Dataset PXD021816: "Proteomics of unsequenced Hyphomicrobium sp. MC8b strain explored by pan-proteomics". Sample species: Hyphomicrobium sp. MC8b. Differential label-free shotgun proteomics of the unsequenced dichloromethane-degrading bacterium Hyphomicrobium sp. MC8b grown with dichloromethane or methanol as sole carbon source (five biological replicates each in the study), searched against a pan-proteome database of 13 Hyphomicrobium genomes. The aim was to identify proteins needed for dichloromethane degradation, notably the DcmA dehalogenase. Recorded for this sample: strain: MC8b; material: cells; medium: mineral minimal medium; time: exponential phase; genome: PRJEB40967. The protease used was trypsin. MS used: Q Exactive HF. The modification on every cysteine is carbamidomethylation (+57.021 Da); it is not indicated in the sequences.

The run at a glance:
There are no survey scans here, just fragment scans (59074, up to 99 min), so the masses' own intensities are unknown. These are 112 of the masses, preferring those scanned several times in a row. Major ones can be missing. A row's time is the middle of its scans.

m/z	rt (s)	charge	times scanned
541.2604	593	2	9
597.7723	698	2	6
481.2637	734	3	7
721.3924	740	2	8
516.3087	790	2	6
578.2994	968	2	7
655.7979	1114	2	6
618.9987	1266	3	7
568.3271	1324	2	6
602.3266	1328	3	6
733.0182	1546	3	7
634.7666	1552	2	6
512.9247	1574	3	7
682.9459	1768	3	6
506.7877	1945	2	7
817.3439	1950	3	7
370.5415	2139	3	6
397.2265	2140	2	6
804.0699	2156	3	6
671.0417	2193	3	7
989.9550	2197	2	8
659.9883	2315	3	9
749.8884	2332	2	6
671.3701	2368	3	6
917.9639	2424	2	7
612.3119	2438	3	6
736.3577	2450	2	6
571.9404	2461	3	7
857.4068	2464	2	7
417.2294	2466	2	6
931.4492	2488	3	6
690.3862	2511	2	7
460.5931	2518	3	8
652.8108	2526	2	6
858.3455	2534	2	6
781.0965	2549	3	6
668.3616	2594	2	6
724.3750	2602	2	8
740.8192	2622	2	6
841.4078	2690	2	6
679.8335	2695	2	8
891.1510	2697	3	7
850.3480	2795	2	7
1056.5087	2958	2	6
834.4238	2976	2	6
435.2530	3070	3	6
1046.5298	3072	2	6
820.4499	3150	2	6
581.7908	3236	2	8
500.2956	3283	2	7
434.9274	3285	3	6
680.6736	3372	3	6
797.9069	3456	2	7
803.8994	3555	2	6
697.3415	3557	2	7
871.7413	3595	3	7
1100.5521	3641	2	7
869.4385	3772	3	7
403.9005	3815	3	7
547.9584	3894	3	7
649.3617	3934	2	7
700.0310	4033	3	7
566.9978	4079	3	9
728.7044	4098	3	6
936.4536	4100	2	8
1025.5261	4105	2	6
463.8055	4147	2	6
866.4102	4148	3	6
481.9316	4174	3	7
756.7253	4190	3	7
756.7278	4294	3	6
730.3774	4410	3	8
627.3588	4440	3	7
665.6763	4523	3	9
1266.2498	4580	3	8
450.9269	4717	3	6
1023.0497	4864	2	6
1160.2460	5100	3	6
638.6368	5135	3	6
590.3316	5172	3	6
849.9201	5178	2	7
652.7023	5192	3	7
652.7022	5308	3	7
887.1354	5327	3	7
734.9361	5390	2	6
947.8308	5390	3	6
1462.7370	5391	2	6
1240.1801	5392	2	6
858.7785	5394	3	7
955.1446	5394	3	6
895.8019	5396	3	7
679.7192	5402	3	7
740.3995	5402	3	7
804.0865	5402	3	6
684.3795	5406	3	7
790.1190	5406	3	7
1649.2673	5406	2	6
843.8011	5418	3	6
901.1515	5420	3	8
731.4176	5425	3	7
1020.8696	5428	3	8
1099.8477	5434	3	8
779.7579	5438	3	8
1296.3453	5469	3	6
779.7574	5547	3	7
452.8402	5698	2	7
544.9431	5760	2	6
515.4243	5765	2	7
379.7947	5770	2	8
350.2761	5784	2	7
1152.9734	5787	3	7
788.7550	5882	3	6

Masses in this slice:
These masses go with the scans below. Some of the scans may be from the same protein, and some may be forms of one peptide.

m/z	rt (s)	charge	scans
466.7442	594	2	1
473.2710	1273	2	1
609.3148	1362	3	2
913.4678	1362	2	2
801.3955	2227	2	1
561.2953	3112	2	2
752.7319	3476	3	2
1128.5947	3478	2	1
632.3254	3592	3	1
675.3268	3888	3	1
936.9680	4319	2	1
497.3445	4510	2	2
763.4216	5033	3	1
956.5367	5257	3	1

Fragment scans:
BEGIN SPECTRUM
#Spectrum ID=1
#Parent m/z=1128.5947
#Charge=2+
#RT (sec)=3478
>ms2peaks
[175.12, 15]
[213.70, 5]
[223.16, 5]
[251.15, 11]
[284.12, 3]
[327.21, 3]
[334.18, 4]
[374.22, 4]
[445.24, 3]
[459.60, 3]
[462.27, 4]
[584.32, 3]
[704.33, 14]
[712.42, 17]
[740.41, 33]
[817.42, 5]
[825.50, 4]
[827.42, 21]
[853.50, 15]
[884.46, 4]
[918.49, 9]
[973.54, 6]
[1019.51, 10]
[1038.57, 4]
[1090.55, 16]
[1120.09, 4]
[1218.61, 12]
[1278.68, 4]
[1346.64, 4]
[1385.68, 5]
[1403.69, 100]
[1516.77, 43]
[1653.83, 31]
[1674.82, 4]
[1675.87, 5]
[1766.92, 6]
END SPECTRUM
Candidate: VGLGYIHIGQQATTLSGGEAQR (99%)
From: UvrABC system protein A (uvrA, A0A1I7N2N1, Hyphomicrobium facile)
Assignments:
1403.69: y14
1516.77: y15
740.41: b7
1653.83: y16
827.42: y16²⁺
712.42: a7
1090.55: y11
853.50: b8
175.12: y1
704.33: y7
1218.61: y12
251.15: int IH
1019.51: y10
1766.92: y17
1385.68: y14-H2O
223.16: int IH-CO
817.42: y8
374.22: y3
825.50: a8
1038.57: b10
334.18: int LGY
327.21: b4

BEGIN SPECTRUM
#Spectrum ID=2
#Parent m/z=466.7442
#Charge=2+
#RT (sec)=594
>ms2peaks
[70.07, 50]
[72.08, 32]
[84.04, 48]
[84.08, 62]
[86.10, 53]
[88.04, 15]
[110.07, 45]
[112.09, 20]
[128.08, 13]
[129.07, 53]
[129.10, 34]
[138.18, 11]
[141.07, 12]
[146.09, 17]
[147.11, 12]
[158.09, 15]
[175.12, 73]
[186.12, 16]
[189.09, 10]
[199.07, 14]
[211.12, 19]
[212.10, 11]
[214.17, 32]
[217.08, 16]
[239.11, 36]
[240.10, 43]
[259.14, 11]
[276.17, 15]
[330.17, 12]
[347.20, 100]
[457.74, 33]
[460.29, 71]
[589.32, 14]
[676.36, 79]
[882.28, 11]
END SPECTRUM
Candidate: QQSEIATR (99%)
From: UvrABC system protein A (uvrA, A0A1I7N2N1, Hyphomicrobium facile)
Assignments:
347.20: y3
676.36: y6
175.12: y1
460.29: y4
86.10: imm(L/I)
84.04: imm(E-H2O)
240.10: b2-NH3
239.11: b2-H2O
457.74: precursor-H2O²⁺
112.09: imm(R-NH3)
217.08: int SE
276.17: y2
158.09: y1-NH3
199.07: int SE-H2O
589.32: y5
330.17: y3-NH3
259.14: y2-NH3
189.09: int SE-CO

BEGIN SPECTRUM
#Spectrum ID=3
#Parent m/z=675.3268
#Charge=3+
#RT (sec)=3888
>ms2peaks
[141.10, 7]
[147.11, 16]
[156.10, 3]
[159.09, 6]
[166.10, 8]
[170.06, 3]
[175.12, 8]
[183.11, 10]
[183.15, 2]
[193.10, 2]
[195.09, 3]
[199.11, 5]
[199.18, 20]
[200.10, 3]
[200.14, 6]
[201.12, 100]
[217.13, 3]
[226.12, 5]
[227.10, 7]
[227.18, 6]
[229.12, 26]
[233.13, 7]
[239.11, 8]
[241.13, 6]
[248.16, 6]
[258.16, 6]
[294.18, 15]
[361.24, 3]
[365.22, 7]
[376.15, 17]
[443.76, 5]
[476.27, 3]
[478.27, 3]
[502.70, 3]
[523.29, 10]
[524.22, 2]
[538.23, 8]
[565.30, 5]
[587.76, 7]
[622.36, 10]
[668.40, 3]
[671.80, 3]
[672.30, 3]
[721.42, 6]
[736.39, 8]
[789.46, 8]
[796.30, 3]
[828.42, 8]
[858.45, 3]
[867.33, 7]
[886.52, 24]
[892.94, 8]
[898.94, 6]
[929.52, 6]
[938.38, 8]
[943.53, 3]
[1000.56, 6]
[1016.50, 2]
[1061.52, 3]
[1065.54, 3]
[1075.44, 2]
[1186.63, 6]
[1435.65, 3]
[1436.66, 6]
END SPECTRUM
Candidate: DLAGDNDHWAAHVVSAAFK (85%)
Assignments:
201.12: a2
229.12: b2
147.11: y1
294.18: y2
622.36: y6
523.29: y5
183.11: y3²⁺
365.22: y3
1186.63: y11
159.09: imm(W)
1000.56: y10
721.42: y7
929.52: y9

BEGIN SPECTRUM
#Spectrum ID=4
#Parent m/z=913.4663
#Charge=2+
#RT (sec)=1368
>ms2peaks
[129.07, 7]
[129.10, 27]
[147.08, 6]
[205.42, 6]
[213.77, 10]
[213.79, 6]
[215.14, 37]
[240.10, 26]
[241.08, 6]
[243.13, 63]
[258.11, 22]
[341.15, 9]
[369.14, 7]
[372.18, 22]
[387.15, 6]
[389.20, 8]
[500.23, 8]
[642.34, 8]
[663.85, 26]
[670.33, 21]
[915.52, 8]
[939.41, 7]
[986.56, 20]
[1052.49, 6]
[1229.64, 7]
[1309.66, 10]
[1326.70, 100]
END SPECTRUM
Candidate: LEEQPGGEAEQQAALKK (90%)
Assignments:
1326.70: y13
243.13: b2
215.14: a2
129.10: y1-H2O
240.10: int EQ-H2O
663.85: y13²⁺
258.11: int EQ
372.18: b3
986.56: y9
1309.66: y13-NH3
341.15: int PGGE
500.23: b4
915.52: y8
369.14: int EEQ-H2O
1229.64: y12
387.15: int EEQ

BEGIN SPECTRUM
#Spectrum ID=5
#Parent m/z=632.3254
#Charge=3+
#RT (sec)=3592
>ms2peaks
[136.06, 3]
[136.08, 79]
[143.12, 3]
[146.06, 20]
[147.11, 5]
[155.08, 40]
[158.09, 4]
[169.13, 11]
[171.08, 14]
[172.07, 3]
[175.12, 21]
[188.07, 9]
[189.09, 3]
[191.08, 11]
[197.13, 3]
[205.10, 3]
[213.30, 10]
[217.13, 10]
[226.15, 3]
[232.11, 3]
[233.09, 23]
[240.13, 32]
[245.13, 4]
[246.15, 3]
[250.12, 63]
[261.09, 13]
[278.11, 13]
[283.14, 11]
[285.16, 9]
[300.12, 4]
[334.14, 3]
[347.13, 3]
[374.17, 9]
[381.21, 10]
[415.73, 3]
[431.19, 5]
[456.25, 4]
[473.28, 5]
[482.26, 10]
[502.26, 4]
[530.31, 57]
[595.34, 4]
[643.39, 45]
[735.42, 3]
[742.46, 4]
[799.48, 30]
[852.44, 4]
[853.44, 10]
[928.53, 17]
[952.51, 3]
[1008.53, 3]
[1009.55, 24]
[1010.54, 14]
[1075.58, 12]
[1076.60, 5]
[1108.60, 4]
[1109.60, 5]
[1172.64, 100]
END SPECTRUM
Candidate: NYSTEKPFEGVIGNIAR (99%)
From: UvrABC system protein A (uvrA, A0A1I7N2N1, Hyphomicrobium facile)
Assignments:
1172.64: y11
136.08: imm(Y)
250.12: a2
530.31: y5
643.39: y6
799.48: y8
175.12: y1
928.53: y9
171.08: int ST-H2O
278.11: b2
261.09: b2-NH3
1075.58: y10
217.13: int PF-CO
374.17: int PFE
285.16: int IGN
473.28: y4
431.19: int PFEG
158.09: y1-NH3
245.13: int PF
502.26: int EKPF
456.25: y4-NH3
742.46: y7
226.15: int KP
246.15: y2
347.13: b3-H2O
334.14: int FEG
172.07: int GN
189.09: int ST

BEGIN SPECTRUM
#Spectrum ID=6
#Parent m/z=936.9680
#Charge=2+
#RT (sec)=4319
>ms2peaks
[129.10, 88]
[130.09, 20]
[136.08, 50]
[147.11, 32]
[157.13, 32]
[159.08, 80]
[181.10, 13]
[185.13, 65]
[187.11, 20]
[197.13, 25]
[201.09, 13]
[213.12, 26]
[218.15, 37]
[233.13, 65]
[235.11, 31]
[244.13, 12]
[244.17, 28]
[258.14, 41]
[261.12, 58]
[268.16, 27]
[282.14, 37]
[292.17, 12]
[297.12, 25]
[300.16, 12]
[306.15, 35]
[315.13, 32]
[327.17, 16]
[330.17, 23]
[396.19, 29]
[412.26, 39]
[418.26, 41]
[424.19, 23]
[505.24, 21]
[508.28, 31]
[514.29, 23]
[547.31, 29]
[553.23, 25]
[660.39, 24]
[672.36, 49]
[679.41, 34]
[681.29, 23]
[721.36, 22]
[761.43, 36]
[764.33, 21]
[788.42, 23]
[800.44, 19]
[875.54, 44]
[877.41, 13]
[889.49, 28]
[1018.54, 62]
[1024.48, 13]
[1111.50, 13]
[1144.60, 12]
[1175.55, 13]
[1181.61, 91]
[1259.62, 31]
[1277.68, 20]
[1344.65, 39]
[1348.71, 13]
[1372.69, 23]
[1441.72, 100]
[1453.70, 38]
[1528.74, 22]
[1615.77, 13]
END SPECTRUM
Candidate: TGVSSPYYEQTLESLAK (99%)
From: UvrABC system protein A (uvrA, A0A1I7N2N1, Hyphomicrobium facile)
Assignments:
1441.72: y12
1181.61: y10
129.10: y1-H2O
159.08: b2
1018.54: y9
136.08: imm(Y)
418.26: y4
258.14: b3
1344.65: y11
218.15: y2
761.43: y7
147.11: y1
547.31: y5
889.49: y8
553.23: int PYYE
660.39: y6
681.29: int PYYEQ
424.19: int PYY
330.17: int LES
1528.74: y13
721.36: y12²⁺
130.09: y1-NH3
327.17: b4-H2O
1615.77: y14
244.13: int GVS

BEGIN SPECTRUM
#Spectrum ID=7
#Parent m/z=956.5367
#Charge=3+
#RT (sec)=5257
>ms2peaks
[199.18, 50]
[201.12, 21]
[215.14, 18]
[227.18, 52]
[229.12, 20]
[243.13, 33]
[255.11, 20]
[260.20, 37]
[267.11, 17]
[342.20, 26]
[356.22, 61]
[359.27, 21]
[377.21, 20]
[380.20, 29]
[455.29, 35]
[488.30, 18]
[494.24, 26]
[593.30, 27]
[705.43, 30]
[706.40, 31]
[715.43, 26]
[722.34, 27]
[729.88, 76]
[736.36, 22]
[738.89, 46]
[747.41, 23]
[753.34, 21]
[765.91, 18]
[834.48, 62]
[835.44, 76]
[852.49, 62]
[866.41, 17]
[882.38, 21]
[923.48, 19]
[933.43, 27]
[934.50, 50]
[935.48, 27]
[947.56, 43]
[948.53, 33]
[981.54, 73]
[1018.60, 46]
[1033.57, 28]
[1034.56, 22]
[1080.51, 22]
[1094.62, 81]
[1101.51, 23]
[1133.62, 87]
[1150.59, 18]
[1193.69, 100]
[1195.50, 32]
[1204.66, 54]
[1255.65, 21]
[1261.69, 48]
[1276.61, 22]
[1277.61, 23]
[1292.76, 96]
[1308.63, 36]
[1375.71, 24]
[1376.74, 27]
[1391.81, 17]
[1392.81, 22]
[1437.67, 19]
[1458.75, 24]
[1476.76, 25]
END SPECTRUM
Candidate: LLEVLHELADAGNTVVVIEHNLEVIK (99%)
From: UvrABC system protein A (uvrA, A0A1I7N2N1, Hyphomicrobium facile)
Assignments:
1193.69: y10
1292.76: y11
1133.62: b10
1094.62: y9
729.88: b14-H2O²⁺
981.54: y8
834.48: b7
852.49: y7
356.22: b3
1204.66: b11
227.18: b2
199.18: a2
1261.69: b12
1018.60: b9
738.89: b14²⁺
947.56: b8
260.20: y2
455.29: b4
243.13: int LE
705.43: b6
380.20: int LHE
342.20: int LEV
494.24: int IEHN
715.43: y6
1476.76: b14
1458.75: b14-H2O
1375.71: b13
1392.81: y12 iso1
201.12: int TV
359.27: y3
229.12: int EV
488.30: y4
215.14: int LE-CO
1391.81: y12
267.11: int HE

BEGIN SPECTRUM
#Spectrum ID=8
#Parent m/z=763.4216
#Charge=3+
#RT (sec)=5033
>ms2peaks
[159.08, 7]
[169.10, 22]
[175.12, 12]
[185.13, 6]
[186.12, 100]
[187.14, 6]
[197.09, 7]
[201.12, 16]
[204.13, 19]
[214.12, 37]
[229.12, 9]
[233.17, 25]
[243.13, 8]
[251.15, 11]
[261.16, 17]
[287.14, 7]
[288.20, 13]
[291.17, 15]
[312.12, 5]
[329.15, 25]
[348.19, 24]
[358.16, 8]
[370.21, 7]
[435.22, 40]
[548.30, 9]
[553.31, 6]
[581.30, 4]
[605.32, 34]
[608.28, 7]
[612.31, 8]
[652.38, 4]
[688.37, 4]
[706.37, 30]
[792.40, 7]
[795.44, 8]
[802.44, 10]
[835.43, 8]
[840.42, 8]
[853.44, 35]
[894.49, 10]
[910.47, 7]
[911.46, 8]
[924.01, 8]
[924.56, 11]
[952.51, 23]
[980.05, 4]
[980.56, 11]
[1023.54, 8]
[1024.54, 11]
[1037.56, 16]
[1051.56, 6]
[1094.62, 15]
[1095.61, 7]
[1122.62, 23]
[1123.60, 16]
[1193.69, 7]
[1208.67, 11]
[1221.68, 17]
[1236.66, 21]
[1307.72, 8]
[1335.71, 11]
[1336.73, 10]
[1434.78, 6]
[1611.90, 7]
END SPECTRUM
Candidate: NVDLEIPRDALVVFTGLSGSGK at M+1 (90%)
From: UvrABC system protein A (uvrA, A0A1I7N2N1, Hyphomicrobium facile)
Assignments:
186.12: a2
435.22: y5
214.12: b2
853.44: y9
605.32: y7
706.37: y8
329.15: b3
348.19: y4
952.51: y10
1236.66: b11
204.13: y2
201.12: int LS
1037.56: y20²⁺
291.17: y3
1208.67: a11
802.44: y16²⁺
548.30: y6
229.12: int DL
358.16: int DLE
835.43: y9-H2O
243.13: int LE
197.09: b2-NH3
159.08: int TG
553.31: int PRDAL
185.13: int AL
652.38: int PRDALV
688.37: y8-H2O
980.05: y19²⁺

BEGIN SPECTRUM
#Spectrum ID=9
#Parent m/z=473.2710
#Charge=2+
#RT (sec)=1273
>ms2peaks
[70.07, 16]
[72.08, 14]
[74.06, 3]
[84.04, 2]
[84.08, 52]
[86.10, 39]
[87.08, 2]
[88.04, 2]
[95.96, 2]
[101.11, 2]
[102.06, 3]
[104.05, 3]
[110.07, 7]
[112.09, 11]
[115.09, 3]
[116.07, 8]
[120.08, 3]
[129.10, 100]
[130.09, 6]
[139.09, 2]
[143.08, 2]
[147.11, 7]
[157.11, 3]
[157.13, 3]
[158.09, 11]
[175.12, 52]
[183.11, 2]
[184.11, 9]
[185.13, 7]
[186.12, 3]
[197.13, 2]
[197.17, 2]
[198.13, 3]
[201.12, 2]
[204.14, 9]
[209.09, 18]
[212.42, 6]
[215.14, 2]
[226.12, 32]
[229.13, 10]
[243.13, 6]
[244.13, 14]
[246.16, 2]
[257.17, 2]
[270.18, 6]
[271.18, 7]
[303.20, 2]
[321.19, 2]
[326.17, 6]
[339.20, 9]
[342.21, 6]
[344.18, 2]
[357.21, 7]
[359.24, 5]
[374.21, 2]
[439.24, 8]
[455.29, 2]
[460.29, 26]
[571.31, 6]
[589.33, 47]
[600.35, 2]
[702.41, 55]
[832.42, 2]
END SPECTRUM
Candidate: DKLETLAR (99%)
From: UvrABC system protein A (uvrA, A0A1I7N2N1, Hyphomicrobium facile)
Assignments:
702.41: y6
175.12: y1
84.08: imm(K-NH3)
589.33: y5
86.10: imm(L/I)
226.12: b2-H2O
460.29: y4
244.13: b2
158.09: y1-NH3
112.09: imm(R-NH3)
229.13: y2-NH3
339.20: b3-H2O
357.21: b3
185.13: int LA
342.21: y3-NH3
571.31: y5-H2O
243.13: int LE
326.17: int LET-H2O
359.24: y3
157.11: y1-H2O
157.13: int LA-CO
74.06: imm(T)
102.06: imm(E)
215.14: int TL
246.16: y2
88.04: a1
344.18: int LET
197.13: int TL-H2O
84.04: imm(E-H2O)
101.11: imm(K)

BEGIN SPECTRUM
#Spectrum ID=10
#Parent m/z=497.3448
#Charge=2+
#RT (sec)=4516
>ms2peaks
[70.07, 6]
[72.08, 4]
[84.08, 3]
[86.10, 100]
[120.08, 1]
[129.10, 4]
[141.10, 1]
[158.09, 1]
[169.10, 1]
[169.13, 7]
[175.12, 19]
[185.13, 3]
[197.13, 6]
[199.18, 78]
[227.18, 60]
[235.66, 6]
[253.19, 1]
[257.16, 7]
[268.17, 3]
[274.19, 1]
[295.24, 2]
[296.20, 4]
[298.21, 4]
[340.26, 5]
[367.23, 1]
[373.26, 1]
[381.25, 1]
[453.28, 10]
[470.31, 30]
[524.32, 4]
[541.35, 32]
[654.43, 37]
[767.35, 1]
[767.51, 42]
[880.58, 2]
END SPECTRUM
Candidate: LLILAPVVR (99%)
From: UvrABC system protein A (uvrA, A0A1I7N2N1, Hyphomicrobium facile)
Assignments:
86.10: imm(L/I)
199.18: a2
227.18: b2
767.51: y7
654.43: y6
541.35: y5
470.31: y4
175.12: y1
453.28: y4-NH3
257.16: y2-NH3
169.13: int PV-CO
197.13: int PV
70.07: imm(P)
235.66: y4²⁺
340.26: b3
298.21: int ILA
72.08: imm(V)
524.32: y5-NH3
296.20: int PVV
268.17: int APV
185.13: int LA
169.10: int AP
274.19: y2
158.09: y1-NH3
367.23: int APVV
381.25: int LAPV
141.10: int AP-CO
373.26: y3

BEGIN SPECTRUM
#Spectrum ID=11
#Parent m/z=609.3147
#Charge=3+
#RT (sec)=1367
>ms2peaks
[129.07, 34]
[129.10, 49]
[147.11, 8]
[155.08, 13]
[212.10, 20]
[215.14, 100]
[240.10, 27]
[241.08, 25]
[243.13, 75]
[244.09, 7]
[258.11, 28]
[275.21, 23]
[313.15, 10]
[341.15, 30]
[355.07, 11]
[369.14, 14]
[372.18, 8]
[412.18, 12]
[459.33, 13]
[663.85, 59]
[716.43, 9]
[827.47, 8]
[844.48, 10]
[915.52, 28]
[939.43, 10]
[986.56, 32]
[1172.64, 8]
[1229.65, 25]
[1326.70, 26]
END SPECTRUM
Same neutral mass as scan 4, at another charge and at about the same time. Shared peaks include that scan's b2, b3, y8, y9, y12, y13 and y13²⁺.
Candidate: LEEQPGGEAEQQAALKK (99%)
Assignments:
215.14: a2
243.13: b2
663.85: y13²⁺
129.10: y1-H2O
986.56: y9
341.15: int PGGE
915.52: y8
258.11: int EQ
240.10: int EQ-H2O
1326.70: y13
1229.65: y12
275.21: y2
212.10: int PGG
155.08: int PG
459.33: y4
412.18: int EQPG
372.18: b3
1172.64: y11
147.11: y1
244.09: int GGE

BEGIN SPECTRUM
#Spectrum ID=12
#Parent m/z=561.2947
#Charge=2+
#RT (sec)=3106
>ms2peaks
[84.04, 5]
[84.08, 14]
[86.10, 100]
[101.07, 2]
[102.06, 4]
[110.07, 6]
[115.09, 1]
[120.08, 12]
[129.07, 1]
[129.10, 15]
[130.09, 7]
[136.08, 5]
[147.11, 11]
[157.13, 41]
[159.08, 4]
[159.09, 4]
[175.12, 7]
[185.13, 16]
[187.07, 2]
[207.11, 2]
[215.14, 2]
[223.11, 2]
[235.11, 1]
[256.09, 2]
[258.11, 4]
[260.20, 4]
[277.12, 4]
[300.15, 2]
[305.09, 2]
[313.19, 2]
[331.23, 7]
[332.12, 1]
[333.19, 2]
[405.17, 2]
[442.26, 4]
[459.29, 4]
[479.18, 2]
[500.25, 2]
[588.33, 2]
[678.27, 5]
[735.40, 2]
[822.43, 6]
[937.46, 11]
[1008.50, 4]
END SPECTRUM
Candidate: LADSFEQALK (99%)
From: a variant or close relative of UvrABC system protein A (uvrA, A0A1I7N2N1, Hyphomicrobium facile)
Assignments:
86.10: imm(L/I)
157.13: a2
185.13: b2
129.10: y1-H2O
84.08: imm(K-NH3)
120.08: imm(F)
147.11: y1
937.46: y8
130.09: y1-NH3
331.23: y3
822.43: y7
84.04: imm(E-H2O)
442.26: y4-NH3
1008.50: y9
459.29: y4
102.06: imm(E)
277.12: int FE
260.20: y2
258.11: int EQ
159.08: int AD-CO
588.33: y5
187.07: int AD
101.07: imm(Q)
300.15: b3
207.11: int SF-CO
735.40: y6
405.17: int FEQ
479.18: int DSFE
235.11: int SF

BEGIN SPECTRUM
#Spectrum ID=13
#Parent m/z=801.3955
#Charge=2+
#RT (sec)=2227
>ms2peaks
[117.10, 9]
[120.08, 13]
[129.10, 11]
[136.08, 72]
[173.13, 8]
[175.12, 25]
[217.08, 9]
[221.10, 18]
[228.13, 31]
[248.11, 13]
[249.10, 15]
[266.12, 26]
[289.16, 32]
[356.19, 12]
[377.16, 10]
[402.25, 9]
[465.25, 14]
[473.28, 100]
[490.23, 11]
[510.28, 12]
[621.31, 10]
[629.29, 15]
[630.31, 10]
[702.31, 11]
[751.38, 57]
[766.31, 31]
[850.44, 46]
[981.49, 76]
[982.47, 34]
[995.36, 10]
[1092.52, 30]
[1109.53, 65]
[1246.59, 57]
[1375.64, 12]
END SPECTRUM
Candidate: VQQHQMVYDALGGR (99%)
From: BolA family protein (HYPDE_33573, N0B816, Hyphomicrobium denitrificans)
Assignments:
473.28: y5
981.49: y9
136.08: imm(Y)
1109.53: y10
1246.59: y11
751.38: y7
850.44: y8
289.16: y3
228.13: b2
1092.52: y10-NH3
266.12: int QH
175.12: y1
356.19: b3
621.31: b5
402.25: y4

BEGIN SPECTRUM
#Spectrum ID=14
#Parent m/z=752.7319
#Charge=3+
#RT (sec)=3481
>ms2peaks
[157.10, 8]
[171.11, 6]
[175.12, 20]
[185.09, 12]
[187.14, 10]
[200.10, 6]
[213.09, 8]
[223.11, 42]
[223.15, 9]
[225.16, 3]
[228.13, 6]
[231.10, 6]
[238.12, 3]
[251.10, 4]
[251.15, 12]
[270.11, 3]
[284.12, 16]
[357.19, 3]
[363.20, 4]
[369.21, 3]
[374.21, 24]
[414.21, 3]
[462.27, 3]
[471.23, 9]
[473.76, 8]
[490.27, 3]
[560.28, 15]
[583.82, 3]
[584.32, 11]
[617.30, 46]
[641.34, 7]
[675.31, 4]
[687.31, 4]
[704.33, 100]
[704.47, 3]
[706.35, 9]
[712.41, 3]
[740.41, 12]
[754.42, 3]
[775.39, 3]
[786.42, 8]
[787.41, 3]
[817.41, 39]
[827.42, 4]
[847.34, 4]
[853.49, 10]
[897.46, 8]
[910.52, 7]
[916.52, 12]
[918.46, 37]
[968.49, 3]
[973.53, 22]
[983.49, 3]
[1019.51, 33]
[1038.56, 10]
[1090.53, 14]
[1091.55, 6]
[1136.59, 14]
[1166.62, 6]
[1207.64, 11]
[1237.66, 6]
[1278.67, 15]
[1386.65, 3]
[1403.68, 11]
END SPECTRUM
The same neutral mass as scan 1, in a different charge state and at about the same time. The peaks in common include that scan's b10, y1, y3, y7, y8, y10, y14 and y16²⁺.
Candidate: VGLGYIHIGQQATTLSGGEAQR (99%)
From: UvrABC system protein A (uvrA, A0A1I7N2N1, Hyphomicrobium facile)
Assignments:
704.33: y7
617.30: y6
817.41: y8
918.46: y9
1019.51: y10
374.21: y3
175.12: y1
560.28: y5
251.15: int IH
740.41: b7
1403.68: y14
1038.56: b10
853.49: b8
471.23: int GYIH
223.15: int IH-CO
157.10: b2
910.52: b9
1237.66: b12
200.10: int QA
171.11: int GL
1166.62: b11
228.13: int GLG
827.42: y16²⁺
414.21: int YIH
968.49: b20-H2O²⁺
1386.65: y14-NH3
357.19: y3-NH3
712.41: a7
583.82: b11²⁺

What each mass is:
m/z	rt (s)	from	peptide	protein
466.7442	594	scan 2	QQSEIATR	uvrA
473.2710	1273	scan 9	DKLETLAR	uvrA
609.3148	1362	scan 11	LEEQPGGEAEQQAALKK	-
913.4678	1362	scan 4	LEEQPGGEAEQQAALKK	-
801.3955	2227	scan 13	VQQHQMVYDALGGR	BolA family protein (N0B816)
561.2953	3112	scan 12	LADSFEQALK	a variant or close relative of uvrA
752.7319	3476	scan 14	VGLGYIHIGQQATTLSGGEAQR	uvrA
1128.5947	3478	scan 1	VGLGYIHIGQQATTLSGGEAQR	uvrA
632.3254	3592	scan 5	NYSTEKPFEGVIGNIAR	uvrA
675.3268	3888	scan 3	DLAGDNDHWAAHVVSAAFK	-
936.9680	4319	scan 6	TGVSSPYYEQTLESLAK	uvrA
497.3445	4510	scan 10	LLILAPVVR	uvrA
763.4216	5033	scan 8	NVDLEIPRDALVVFTGLSGSGK at M+1	uvrA
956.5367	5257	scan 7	LLEVLHELADAGNTVVVIEHNLEVIK	uvrA

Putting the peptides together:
- Scans 1, 2, 5, 6, 7, 8, 9, 10, 12 and 14: 9 peptides of UvrABC system protein A (uvrA, A0A1I7N2N1, Hyphomicrobium facile) or of its close relatives.